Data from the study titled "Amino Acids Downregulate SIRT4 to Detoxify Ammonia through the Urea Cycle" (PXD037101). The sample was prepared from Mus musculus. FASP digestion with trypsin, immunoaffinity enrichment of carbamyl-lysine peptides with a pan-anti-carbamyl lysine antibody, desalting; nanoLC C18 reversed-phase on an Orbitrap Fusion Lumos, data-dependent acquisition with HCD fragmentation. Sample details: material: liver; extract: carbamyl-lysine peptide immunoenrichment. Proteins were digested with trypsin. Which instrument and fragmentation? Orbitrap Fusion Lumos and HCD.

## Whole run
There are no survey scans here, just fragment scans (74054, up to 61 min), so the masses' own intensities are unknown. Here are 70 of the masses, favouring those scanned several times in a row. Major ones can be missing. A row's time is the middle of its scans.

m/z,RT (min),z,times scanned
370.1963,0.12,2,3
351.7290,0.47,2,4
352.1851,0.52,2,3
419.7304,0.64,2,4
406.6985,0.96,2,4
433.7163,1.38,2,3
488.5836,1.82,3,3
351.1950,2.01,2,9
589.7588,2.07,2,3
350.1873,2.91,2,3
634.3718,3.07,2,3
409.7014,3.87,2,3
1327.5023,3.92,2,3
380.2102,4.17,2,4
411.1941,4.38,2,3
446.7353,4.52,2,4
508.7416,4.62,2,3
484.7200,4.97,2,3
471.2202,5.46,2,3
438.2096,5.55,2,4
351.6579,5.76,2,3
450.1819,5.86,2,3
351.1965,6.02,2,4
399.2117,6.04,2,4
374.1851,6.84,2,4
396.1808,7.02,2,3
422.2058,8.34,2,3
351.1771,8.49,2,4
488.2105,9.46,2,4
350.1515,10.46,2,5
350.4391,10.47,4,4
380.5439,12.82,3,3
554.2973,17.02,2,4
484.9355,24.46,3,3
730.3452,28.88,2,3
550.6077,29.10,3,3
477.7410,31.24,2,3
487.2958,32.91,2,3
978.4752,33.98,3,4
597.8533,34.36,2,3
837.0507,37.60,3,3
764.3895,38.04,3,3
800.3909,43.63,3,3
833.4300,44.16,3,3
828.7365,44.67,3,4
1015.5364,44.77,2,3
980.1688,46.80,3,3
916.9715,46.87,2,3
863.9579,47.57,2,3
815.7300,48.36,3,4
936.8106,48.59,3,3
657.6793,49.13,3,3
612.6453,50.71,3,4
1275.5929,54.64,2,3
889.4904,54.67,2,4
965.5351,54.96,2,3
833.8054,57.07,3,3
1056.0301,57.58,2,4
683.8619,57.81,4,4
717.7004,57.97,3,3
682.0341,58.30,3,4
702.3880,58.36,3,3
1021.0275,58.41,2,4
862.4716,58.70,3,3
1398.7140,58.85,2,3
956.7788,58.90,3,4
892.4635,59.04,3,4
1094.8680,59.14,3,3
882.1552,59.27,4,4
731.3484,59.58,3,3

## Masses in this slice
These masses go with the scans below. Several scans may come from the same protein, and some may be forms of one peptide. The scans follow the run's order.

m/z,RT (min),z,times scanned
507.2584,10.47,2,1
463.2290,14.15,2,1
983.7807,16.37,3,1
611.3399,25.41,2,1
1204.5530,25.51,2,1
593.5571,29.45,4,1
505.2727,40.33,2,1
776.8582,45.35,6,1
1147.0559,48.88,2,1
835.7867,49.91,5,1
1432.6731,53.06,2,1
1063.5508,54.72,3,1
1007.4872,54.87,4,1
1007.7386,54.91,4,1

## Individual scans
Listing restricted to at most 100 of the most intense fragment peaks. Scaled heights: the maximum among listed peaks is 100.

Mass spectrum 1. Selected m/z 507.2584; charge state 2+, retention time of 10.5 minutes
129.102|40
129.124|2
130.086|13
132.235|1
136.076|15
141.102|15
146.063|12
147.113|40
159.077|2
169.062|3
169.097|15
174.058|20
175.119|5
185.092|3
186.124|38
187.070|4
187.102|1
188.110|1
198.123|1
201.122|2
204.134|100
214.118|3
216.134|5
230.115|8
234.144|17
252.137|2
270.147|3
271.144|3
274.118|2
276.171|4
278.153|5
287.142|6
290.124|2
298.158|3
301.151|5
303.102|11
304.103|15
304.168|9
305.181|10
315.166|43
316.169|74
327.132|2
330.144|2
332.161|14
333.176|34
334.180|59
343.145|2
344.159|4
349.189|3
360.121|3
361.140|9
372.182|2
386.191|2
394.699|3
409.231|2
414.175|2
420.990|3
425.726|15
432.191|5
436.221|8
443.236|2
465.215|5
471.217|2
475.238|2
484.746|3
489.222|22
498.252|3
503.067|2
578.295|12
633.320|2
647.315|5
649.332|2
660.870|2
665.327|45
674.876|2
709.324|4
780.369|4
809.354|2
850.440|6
Leading candidate: YK(+57.02)SAAMASK (prob. 90%)
From: UDP-glucuronosyltransferase 3A2 (Ugt3a2, Q8JZZ0)
Annotated peaks: y1 = 147.11; y2 = 234.14; y3 = 305.18; y7 = 665.33; y8 = 850.44; y8^2+ = 425.73; b2 = 349.19; b3 = 436.22; b5 = 578.30; b6 = 709.32; b7 = 780.37; y1-H2O = 129.10; y1-NH3 = 130.09; y2-H2O = 216.13; y7-H2O = 647.32; b2-NH3 = 332.16; prec-H2O^2+ = 498.25; internal-SAA = 230.12; immonium Y = 136.08

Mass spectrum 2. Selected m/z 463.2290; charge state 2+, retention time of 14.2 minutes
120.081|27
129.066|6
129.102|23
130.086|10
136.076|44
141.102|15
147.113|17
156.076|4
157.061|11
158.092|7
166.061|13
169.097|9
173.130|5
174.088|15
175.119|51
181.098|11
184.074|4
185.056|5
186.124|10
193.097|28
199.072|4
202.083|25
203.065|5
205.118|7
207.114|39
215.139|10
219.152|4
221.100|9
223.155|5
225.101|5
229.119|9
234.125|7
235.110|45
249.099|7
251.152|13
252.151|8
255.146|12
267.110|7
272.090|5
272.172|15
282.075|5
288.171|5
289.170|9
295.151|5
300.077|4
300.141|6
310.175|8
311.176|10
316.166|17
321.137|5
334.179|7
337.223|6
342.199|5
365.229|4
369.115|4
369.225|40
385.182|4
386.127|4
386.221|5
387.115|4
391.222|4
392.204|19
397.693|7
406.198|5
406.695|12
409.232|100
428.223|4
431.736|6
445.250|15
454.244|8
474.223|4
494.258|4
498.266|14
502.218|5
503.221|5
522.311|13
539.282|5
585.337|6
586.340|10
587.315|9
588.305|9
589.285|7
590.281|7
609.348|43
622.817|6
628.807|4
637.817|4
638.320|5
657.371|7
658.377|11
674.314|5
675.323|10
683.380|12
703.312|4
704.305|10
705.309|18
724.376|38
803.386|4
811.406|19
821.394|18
Leading candidate: NSDSLPHR (prob. 99%)
From: N-alpha-acetyltransferase 15, NatA auxiliary subunit (Naa15, Q80UM3)
Annotated peaks: y1 = 175.12; y3 = 409.23; y4 = 522.31; y5 = 609.35; y6 = 724.38; y7 = 811.41; b2 = 202.08; y1-NH3 = 158.09; y2-NH3 = 295.15; y3-H2O = 391.22; y3-NH3 = 392.20; y7-NH3^2+ = 397.69; b2-H2O = 184.07; b2-NH3 = 185.06; b4-H2O = 386.13; b4-NH3 = 387.12; a2 = 174.09

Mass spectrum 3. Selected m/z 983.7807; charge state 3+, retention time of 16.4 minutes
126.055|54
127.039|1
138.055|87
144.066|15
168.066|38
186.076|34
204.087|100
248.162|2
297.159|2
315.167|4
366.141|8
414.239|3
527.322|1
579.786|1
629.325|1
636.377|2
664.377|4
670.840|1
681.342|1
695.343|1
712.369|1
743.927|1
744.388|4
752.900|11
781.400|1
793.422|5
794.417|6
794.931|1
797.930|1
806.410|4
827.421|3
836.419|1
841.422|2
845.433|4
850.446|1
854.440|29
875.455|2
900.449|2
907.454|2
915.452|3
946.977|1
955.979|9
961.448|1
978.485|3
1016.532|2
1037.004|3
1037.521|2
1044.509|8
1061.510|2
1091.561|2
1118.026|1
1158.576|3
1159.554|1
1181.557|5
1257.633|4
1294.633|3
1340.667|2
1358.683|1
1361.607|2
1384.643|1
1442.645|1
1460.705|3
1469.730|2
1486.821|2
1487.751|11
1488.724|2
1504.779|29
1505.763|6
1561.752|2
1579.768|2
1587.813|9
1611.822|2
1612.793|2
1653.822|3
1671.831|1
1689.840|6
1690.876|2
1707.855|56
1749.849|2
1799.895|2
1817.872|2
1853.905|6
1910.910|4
Leading candidate: VSQVLHEGGHN(+1444.53)VTK (prob. 90%)
From: UDP-glucuronosyltransferase 3A2 (Ugt3a2, Q8JZZ0)
Annotated peaks: y2 = 248.16; y7 = 712.37; y8 = 841.42; y9 = 978.49; y10 = 1091.56; b3 = 315.17; b4 = 414.24; b5 = 527.32; b6 = 664.38; b7 = 793.42; b8 = 850.45; b9 = 907.45; b10 = 1044.51; b11 = 1158.58; b11^2+ = 579.79; b12 = 1257.63; b12^2+ = 629.33; b13 = 1358.68; y7-NH3 = 695.34; y9-NH3 = 961.45; b3-H2O = 297.16; b13-H2O = 1340.67; b13-H2O^2+ = 670.84; a10 = 1016.53; HexNAc fragment oxonium = 138.06; HexNAc fragment oxonium = 144.07; HexNAc-2H2O oxonium = 168.07; HexNAc-H2O oxonium = 186.08; HexNAc oxonium = 204.09; HexHexNAc oxonium = 366.14; Y0^2+ = 752.90; Y1^2+ = 854.44; Y2^2+ = 955.98; Y3^2+ = 1037.00; Y4^2+ = 1118.03; Y0 = 1504.78; Y1 = 1707.86; Y1+Fuc = 1853.91; Y2 = 1910.91

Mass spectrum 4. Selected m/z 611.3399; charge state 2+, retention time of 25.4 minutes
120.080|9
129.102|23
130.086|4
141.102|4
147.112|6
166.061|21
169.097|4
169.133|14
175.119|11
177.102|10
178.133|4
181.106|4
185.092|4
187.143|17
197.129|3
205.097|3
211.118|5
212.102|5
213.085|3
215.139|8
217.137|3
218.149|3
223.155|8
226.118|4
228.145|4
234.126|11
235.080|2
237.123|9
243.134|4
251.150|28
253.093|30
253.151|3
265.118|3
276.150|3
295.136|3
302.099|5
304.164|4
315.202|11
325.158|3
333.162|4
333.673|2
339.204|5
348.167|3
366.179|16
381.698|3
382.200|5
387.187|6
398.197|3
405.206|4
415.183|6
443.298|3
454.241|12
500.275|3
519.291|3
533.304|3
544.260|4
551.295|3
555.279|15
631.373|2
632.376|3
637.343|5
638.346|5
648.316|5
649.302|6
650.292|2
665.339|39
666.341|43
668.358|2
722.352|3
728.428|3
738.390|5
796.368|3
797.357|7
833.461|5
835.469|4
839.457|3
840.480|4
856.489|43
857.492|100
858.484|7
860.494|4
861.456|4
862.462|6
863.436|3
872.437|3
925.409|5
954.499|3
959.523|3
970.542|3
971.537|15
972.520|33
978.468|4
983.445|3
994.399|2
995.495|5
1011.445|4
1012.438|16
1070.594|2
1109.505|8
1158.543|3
Leading candidate: HLDRPSIEVR (prob. 70%)
From: Transcription elongation factor A N-terminal and central domain-containing protein 2 (Tceanc2, Q8R2M0), if the peptide is right
Annotated peaks: y1 = 175.12; y7 = 856.49; y8 = 971.54; b2 = 251.15; b3 = 366.18; y7-NH3 = 839.46; y8-NH3 = 954.50; b3-H2O = 348.17; a2 = 223.16
Apparently also in the isolation window: ARPEPNPVIEGDLKPAK, 3+, precursor 611.01. Ions: y1 = 147.11; y2 = 218.15; b2 = 228.15; y3 = 315.20; y4 = 443.30; b4 = 454.24; b5 = 551.30; b6 = 665.34; y7 = 728.43; b8 = 861.46

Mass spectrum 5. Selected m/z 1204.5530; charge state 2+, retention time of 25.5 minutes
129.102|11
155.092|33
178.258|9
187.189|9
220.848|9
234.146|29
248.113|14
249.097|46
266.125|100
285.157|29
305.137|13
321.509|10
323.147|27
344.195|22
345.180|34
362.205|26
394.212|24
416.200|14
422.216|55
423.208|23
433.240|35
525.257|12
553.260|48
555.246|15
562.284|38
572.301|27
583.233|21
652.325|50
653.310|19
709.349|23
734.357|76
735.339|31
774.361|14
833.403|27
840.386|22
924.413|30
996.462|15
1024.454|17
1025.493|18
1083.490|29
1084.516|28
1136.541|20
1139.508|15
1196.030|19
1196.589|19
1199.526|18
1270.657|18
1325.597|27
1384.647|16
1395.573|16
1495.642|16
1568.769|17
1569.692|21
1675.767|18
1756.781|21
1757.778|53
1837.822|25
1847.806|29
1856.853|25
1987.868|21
Leading candidate: unassigned

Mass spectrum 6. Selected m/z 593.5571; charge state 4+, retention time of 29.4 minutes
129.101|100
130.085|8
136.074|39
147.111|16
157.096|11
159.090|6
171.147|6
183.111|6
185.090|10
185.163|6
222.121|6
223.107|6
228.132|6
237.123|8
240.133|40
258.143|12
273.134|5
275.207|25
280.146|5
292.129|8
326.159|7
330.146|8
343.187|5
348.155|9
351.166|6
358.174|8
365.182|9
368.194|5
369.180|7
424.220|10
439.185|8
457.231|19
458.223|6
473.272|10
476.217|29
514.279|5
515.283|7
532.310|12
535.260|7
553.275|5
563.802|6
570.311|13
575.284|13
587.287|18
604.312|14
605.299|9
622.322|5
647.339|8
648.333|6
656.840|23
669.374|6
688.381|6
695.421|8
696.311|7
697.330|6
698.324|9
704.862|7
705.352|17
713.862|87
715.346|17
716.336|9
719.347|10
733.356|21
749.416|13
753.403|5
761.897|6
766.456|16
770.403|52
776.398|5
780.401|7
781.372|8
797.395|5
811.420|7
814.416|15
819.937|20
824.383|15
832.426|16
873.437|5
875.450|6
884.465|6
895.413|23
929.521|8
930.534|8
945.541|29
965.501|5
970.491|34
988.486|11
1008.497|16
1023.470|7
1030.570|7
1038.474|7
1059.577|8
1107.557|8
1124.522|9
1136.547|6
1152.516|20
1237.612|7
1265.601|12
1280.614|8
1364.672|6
Leading candidate: EKPSYQVINWRPPEDQEKK (prob. 99%)
From: UDP-glucuronosyltransferase 3A2 (Ugt3a2, Q8JZZ0)
Annotated peaks: y1 = 147.11; y2 = 275.21; y4 = 532.31; y5 = 647.34; y7 = 873.44; y8 = 970.49; y9^2+ = 563.80; y10^2+ = 656.84; y11^2+ = 713.86; y12^2+ = 770.40; y13^2+ = 819.94; y15^2+ = 965.50; b2 = 258.14; b5 = 605.30; b6 = 733.36; b7 = 832.43; y1-NH3 = 130.09; y4-NH3 = 515.28; y10-NH3^2+ = 648.33; y11-H2O^2+ = 704.86; y12-NH3^2+ = 761.90; y13-NH3^2+ = 811.42; y14-NH3^2+ = 875.45; b2-H2O = 240.13; b4-H2O = 424.22; b5-H2O = 587.29; b6-H2O = 715.35; b6-H2O^2+ = 358.17; b7-H2O = 814.42; internal-YQ = 292.13; internal-PSY-H2O = 330.15; internal-WR = 343.19; internal-PSY = 348.16; internal-PPED = 439.19; internal-NWR = 457.23; internal-PSYQ = 476.22; internal-PSYQV = 575.28; immonium Y = 136.07; immonium W = 159.09

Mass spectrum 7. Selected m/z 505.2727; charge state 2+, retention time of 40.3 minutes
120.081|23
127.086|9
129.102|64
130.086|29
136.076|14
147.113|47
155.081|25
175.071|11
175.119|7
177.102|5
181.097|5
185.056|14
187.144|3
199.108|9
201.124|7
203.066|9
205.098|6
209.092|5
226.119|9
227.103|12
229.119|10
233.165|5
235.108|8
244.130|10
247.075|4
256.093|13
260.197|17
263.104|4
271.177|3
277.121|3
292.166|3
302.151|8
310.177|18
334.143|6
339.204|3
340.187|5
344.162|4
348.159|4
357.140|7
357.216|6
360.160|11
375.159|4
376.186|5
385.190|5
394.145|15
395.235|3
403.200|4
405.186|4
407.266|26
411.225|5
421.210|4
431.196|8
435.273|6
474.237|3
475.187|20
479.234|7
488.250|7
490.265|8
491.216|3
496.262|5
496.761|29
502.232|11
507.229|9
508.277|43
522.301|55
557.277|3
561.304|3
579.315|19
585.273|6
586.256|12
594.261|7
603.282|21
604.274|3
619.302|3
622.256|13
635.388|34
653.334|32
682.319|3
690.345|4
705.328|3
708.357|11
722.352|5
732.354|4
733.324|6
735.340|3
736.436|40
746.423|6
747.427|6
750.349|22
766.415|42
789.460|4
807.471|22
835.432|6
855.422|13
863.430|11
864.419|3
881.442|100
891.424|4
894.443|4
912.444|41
Leading candidate: KDIMDFLK (prob. 99%)
From: UDP-glucuronosyltransferase 3A2 (Ugt3a2, Q8JZZ0)
Annotated peaks: y1 = 147.11; y2 = 260.20; y3 = 407.27; y4 = 522.30; y5 = 653.33; y6 = 766.42; y7 = 881.44; b2 = 244.13; b3 = 357.22; b4 = 488.25; b5 = 603.28; b6 = 750.35; b7 = 863.43; y1-H2O = 129.10; y1-NH3 = 130.09; y7-NH3 = 864.42; b2-H2O = 226.12; b2-NH3 = 227.10; b3-H2O = 339.20; b3-NH3 = 340.19; b5-H2O = 585.27; b5-NH3 = 586.26; b6-NH3 = 733.32; a6 = 722.35; prec-H2O^2+ = 496.26; prec-NH3^2+ = 496.76; internal-DI-CO = 201.12; internal-DI = 229.12; internal-DF-CO = 235.11; internal-MD = 247.08; internal-DF = 263.10; internal-DIM = 360.16; internal-DFL = 376.19; internal-MDF = 394.15; internal-DIMD = 475.19; internal-IMDF = 507.23; immonium F = 120.08

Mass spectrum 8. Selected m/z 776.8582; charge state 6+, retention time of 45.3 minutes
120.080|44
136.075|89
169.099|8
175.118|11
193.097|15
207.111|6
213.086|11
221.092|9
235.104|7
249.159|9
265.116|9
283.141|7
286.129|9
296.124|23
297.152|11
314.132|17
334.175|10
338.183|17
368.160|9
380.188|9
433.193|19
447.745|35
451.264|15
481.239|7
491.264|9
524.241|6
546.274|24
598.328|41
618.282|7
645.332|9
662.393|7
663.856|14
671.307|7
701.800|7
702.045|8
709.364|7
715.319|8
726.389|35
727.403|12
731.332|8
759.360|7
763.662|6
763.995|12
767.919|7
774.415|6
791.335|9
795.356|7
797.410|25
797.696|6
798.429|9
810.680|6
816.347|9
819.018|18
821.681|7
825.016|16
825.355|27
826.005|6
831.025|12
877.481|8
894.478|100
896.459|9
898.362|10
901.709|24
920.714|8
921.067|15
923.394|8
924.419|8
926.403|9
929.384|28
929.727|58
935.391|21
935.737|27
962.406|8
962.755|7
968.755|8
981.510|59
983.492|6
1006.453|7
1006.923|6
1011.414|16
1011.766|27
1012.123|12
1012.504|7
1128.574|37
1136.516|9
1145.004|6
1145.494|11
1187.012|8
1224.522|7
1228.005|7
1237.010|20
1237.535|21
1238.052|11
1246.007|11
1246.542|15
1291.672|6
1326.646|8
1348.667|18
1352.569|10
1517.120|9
Leading candidate: LEHTHFFSHHGEGGHYHYDTTPDTVEYLGYFSPAQFLYR (prob. 90%)
From: Ester hydrolase C11orf54 homolog (Q91V76)
Annotated peaks: y1 = 175.12; y2 = 338.18; y3 = 451.26; y4 = 598.33; y5 = 726.39; y7 = 894.48; y7^2+ = 447.75; y8 = 981.51; y8^2+ = 491.26; y9 = 1128.57; y10 = 1291.67; y11 = 1348.67; b3 = 380.19; b4 = 481.24; b9 = 1136.52; b19^2+ = 1145.00; b19^3+ = 763.66; b21^3+ = 831.03; b23^3+ = 901.71; b24^3+ = 935.39; y5-NH3 = 709.36; b21-H2O^2+ = 1237.01; internal-GY-CO = 193.10; internal-PD = 213.09; internal-GY = 221.09; internal-TPD-H2O = 296.12; internal-PAQ = 297.15; internal-TPD = 314.13; internal-YLG = 334.18; internal-GYF = 368.16; immonium F = 120.08; immonium Y = 136.08; b19^3+ isotope = 764.00

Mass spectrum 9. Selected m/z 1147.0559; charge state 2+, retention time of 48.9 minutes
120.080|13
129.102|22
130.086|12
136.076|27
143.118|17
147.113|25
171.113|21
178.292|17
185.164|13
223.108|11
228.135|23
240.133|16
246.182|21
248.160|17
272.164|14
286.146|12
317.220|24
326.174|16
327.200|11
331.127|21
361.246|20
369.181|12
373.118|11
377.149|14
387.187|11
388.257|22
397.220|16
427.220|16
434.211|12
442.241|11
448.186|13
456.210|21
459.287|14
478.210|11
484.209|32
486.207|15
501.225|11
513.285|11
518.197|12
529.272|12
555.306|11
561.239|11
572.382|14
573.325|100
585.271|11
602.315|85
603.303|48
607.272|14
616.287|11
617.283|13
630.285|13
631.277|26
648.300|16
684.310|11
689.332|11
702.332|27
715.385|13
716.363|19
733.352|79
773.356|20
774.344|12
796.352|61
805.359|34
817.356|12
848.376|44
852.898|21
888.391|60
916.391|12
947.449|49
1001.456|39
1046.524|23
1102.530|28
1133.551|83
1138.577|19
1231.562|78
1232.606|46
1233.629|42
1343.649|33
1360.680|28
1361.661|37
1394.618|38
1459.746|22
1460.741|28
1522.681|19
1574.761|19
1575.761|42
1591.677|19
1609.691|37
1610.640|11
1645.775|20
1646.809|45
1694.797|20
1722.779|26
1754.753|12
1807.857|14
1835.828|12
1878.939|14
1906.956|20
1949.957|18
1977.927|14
Leading candidate: GLTDNFADVQVSVVDC(+57.02)PDLTK (prob. 99%)
From: Ester hydrolase C11orf54 homolog (Q91V76)
Annotated peaks: y1 = 147.11; y2 = 248.16; y3 = 361.25; y5 = 573.33; y6 = 733.35; y7 = 848.38; y8 = 947.45; y9 = 1046.52; y10 = 1133.55; y11 = 1232.61; y12 = 1360.68; y13 = 1459.75; y14 = 1574.76; b2 = 171.11; b3 = 272.16; b4 = 387.19; b5 = 501.23; b6 = 648.30; y1-H2O = 129.10; y1-NH3 = 130.09; y5-H2O = 555.31; y12-NH3 = 1343.65; b4-H2O = 369.18; b5-NH3 = 484.21; b6-H2O = 630.29; b6-NH3 = 631.28; b9-NH3 = 916.39; a2 = 143.12; internal-TDN = 331.13; internal-DC(+57.02)P = 373.12; internal-PDLT = 427.22; internal-DNFA = 448.19; immonium F = 120.08; y13 isotope = 1460.74

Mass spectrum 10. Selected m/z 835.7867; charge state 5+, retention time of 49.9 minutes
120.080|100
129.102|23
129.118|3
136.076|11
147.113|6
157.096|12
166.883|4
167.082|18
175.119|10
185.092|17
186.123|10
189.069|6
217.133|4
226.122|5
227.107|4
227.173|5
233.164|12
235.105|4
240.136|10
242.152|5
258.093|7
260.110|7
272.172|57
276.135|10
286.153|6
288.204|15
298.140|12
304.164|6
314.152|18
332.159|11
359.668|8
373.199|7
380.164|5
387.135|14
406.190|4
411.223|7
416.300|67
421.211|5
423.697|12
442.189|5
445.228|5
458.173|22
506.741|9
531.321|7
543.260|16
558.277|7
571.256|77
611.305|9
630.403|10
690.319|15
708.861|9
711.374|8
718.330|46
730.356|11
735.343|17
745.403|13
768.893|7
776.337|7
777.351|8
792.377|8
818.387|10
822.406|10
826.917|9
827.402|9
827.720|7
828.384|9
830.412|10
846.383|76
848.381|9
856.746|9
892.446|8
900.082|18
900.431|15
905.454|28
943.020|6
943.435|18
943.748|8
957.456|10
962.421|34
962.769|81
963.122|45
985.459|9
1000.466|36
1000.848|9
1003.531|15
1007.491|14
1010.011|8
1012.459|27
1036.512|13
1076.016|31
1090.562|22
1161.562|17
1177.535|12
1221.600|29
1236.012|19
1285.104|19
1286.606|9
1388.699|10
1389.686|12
Leading candidate: C(+57.02)PEALFQPSFLGMESC(+57.02)GIHETTFNSIMK(+57.02)C(+57.02)DVDIRK (prob. 90%)
From: Actin, cytoplasmic 2 (Actg1, P63260) (or a close relative)
Annotated peaks: y1 = 147.11; y3 = 416.30; y4 = 531.32; y5 = 630.40; y7 = 905.45; y8 = 1090.56; y9 = 1221.60; y9^2+ = 611.31; y11^2+ = 711.37; y14^2+ = 892.45; y16^2+ = 1007.49; y17^2+ = 1076.02; y20^3+ = 827.72; y21^3+ = 856.75; y24^3+ = 962.42; b2 = 258.09; b3 = 387.14; b4 = 458.17; b5 = 571.26; b6 = 718.33; b7 = 846.38; b8 = 943.44; b10 = 1177.54; y1-H2O = 129.10; b7-H2O = 828.38; b9-H2O = 1012.46; a5 = 543.26; a7 = 818.39; internal-PS-CO = 157.10; internal-PS-H2O = 167.08; internal-PS = 185.09; internal-GM = 189.07; internal-FQ = 276.14; internal-PEA = 298.14; internal-PSF-H2O = 314.15; internal-PSF = 332.16; internal-PEAL = 411.22; immonium F = 120.08

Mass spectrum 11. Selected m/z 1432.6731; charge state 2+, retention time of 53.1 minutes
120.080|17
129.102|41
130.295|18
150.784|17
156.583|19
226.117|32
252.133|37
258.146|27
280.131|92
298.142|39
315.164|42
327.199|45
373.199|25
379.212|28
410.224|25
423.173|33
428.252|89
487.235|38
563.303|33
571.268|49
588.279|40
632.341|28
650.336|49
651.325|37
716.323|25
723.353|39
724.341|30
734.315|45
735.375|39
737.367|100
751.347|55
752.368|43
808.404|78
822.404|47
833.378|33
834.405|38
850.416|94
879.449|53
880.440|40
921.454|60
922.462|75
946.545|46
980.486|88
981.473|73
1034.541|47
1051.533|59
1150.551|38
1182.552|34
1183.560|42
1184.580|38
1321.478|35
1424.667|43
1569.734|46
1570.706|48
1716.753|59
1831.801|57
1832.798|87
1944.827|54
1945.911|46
Leading candidate: EK(+57.02)LC(+57.02)YVALDFEQEMATAASSSSLEK (prob. 40%); alternatively (+57.02)-EKLC(+57.02)YVALDFEQEMATAASSSSLEK (prob. 30%)
Localization is not certain.
From: Actin, cytoplasmic 2 (Actg1, P63260) (or a close relative), if the peptide is right
Annotated peaks (top candidate): y5 = 563.30; y6 = 650.34; y7 = 737.37; y8 = 808.40; y9 = 879.45; y10 = 980.49; y11 = 1051.53; y12 = 1182.55; b2 = 315.16; b3 = 428.25; b4 = 588.28; b5 = 751.35; b6 = 850.42; b7 = 921.45; b8 = 1034.54; y1-H2O = 129.10; y2-H2O = 258.15; b2-NH3 = 298.14; b5-NH3 = 734.32; b6-NH3 = 833.38; a5 = 723.35; immonium F = 120.08; y12 isotope = 1183.56

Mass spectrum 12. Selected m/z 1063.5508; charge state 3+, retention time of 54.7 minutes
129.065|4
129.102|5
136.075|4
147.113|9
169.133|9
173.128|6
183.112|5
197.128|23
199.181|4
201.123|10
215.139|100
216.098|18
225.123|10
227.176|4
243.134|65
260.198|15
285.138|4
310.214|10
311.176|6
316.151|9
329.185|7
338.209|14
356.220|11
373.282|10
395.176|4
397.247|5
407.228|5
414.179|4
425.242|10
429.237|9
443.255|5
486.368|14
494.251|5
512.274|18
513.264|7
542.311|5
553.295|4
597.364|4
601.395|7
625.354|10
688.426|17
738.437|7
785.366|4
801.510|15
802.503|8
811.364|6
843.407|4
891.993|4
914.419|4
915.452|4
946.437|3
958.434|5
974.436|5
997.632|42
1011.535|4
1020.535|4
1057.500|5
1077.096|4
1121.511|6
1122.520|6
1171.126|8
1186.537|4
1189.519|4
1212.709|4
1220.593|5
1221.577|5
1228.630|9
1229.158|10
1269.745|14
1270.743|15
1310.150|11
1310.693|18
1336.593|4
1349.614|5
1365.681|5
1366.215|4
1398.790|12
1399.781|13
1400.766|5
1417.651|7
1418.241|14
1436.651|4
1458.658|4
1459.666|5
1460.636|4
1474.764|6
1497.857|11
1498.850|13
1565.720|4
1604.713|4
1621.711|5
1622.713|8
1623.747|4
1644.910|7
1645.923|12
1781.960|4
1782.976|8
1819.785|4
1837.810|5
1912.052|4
Leading candidate: EILSQYDSTIQEHFVEGSQPVLSDLLLK (prob. 99%)
From: UDP-glucuronosyltransferase 3A2 (Ugt3a2, Q8JZZ0)
Annotated peaks: y1 = 147.11; y2 = 260.20; y3 = 373.28; y4 = 486.37; y5 = 601.40; y6 = 688.43; y7 = 801.51; y9 = 997.63; y12 = 1269.75; y13 = 1398.79; y14 = 1497.86; y15 = 1644.91; y27^3+ = 1020.54; b2 = 243.13; b3 = 356.22; b4 = 443.26; y1-H2O = 129.10; y18-NH3^2+ = 1011.54; b2-H2O = 225.12; b3-H2O = 338.21; b4-H2O = 425.24; b5-H2O = 553.30; a2 = 215.14; internal-PV-CO = 169.13; internal-LS-CO = 173.13; internal-LS-H2O = 183.11; internal-PV = 197.13; internal-IL-CO = 199.18; internal-LS = 201.12; internal-SQ = 216.10; internal-IL = 227.18; internal-HF = 285.14; internal-PVL = 310.21; internal-LSD = 316.15; internal-LSQ = 329.19; internal-PVLS = 397.25; internal-EHF = 414.18; internal-LSDL = 429.24; internal-PVLSD = 512.27; internal-PVLSDL = 625.35; immonium Y = 136.08; y12 isotope = 1270.74; y13 isotope = 1399.78; y14 isotope = 1498.85; y15 isotope = 1645.92

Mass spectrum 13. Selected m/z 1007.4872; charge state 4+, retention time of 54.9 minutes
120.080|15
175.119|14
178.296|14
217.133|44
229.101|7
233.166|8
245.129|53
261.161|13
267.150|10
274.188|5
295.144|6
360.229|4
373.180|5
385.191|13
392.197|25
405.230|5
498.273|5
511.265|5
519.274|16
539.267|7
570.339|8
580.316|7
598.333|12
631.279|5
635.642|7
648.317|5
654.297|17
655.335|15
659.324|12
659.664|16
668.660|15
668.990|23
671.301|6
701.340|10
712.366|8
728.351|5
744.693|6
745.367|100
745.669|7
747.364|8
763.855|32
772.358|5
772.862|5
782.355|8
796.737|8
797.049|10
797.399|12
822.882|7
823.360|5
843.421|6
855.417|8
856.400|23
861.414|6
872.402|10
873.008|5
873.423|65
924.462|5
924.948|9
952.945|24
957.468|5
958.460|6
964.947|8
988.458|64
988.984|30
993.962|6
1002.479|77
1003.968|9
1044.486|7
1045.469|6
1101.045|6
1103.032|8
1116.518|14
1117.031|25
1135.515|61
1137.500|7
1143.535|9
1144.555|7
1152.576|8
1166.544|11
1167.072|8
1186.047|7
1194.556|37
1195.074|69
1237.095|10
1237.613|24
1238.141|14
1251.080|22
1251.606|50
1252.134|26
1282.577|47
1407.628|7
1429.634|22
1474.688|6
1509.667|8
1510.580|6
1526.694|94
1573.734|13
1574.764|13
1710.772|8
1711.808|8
Leading candidate: LFVTHGGMNSVMEAVHHGVPMVGIPFFFDQPENMVR (prob. 99%)
From: UDP-glucuronosyltransferase 3A2 (Ugt3a2, Q8JZZ0)
Annotated peaks: y1 = 175.12; y2 = 274.19; y3 = 405.23; y4 = 519.27; y5 = 648.32; y6 = 745.37; y6^2+ = 373.18; y7 = 873.42; y8 = 988.46; y9 = 1135.52; y10 = 1282.58; y11 = 1429.63; y12 = 1526.69; y12^2+ = 763.86; b2 = 261.16; b3 = 360.23; b5 = 598.33; b7 = 712.37; b8 = 843.42; b9 = 957.47; b10 = 1044.49; b14 = 1474.69; b15 = 1573.73; b18^2+ = 952.95; b18^3+ = 635.64; b19^2+ = 1002.48; b19^3+ = 668.66; b21^2+ = 1116.52; b21^3+ = 744.69; b23^2+ = 1194.56; y5-NH3 = 631.28; y6-NH3 = 728.35; y7-H2O = 855.42; y7-NH3 = 856.40; y12-NH3 = 1509.67; y17-NH3^2+ = 1003.97; b5-H2O = 580.32; b19-NH3^2+ = 993.96; b23-NH3^2+ = 1186.05; a2 = 233.17; a5 = 570.34; internal-PF-CO = 217.13; internal-PM = 229.10; internal-PF = 245.13; internal-FF-CO = 267.15; internal-FF = 295.14; internal-GVPM = 385.19; internal-PFF = 392.20; internal-PMVGI = 498.27; internal-PFFF = 539.27; internal-PFFFDQ = 782.36; immonium F = 120.08; b19^3+ isotope = 668.99

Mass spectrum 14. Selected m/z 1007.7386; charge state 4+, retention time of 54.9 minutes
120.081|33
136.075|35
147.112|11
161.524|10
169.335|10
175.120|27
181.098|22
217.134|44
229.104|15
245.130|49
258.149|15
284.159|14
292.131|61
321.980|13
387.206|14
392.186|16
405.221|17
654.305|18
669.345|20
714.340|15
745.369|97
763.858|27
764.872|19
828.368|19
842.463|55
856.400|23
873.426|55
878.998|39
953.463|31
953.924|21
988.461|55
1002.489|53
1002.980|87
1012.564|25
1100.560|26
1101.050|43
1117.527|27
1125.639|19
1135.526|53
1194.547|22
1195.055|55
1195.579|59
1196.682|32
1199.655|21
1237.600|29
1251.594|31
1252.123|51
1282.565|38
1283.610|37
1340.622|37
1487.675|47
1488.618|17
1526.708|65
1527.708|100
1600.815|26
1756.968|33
Leading candidate: LFVTHGGMNSVMEAVHHGVPMVGIPFFFDQPENMVR as its M+1 isotope (prob. 85%)
From: UDP-glucuronosyltransferase 3A2 (Ugt3a2, Q8JZZ0)
Annotated peaks: y1 = 175.12; y3 = 405.22; y6 = 745.37; y7 = 873.43; y8 = 988.46; y9 = 1135.53; y10 = 1282.57; y12 = 1526.71; y12^2+ = 763.86; b19^2+ = 1002.49; y7-NH3 = 856.40; y9-H2O = 1117.53; prec-H2O^4+ = 1002.98; immonium F = 120.08; y12 isotope = 1527.71

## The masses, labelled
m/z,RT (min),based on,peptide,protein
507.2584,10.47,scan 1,YK(+57.02)SAAMASK,Ugt3a2
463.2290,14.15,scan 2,NSDSLPHR,Naa15
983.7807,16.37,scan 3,VSQVLHEGGHN(+1444.53)VTK,Ugt3a2
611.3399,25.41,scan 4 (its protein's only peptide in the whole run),HLDRPSIEVR (uncertain),"Tceanc2, if the peptide is right (rests on one peptide)"
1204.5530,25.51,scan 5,unlabelled,-
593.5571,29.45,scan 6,EKPSYQVINWRPPEDQEKK,Ugt3a2
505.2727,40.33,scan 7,KDIMDFLK,Ugt3a2
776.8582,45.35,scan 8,LEHTHFFSHHGEGGHYHYDTTPDTVEYLGYFSPAQFLYR,Ester hydrolase C11orf54 homolog (Q91V76)
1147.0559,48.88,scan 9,GLTDNFADVQVSVVDC(+57.02)PDLTK,Ester hydrolase C11orf54 homolog (Q91V76)
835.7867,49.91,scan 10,C(+57.02)PEALFQPSFLGMESC(+57.02)GIHETTFNSIMK(+57.02)C(+57.02)DVDIRK,Actg1 (or a close relative)
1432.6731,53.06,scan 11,EK(+57.02)LC(+57.02)YVALDFEQEMATAASSSSLEK (only a guess),"Actg1 (or a close relative), if the peptide is right"
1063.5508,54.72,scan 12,EILSQYDSTIQEHFVEGSQPVLSDLLLK,Ugt3a2
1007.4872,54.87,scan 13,LFVTHGGMNSVMEAVHHGVPMVGIPFFFDQPENMVR,Ugt3a2
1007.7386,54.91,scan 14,LFVTHGGMNSVMEAVHHGVPMVGIPFFFDQPENMVR as its M+1 isotope,Ugt3a2

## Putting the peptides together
- Scans 1, 3, 6, 7, 12, 13 and 14: 6 peptides of UDP-glucuronosyltransferase 3A2 (Ugt3a2, Q8JZZ0). These scans cover residues 42-55, 69-87, 127-134, 216-243, 365-400 and 433-441 of its 523 residues.
- Scans 8 and 9: 2 peptides of Ester hydrolase C11orf54 homolog (Q91V76). These scans cover residues 23-43 and 264-302 of its 315 residues.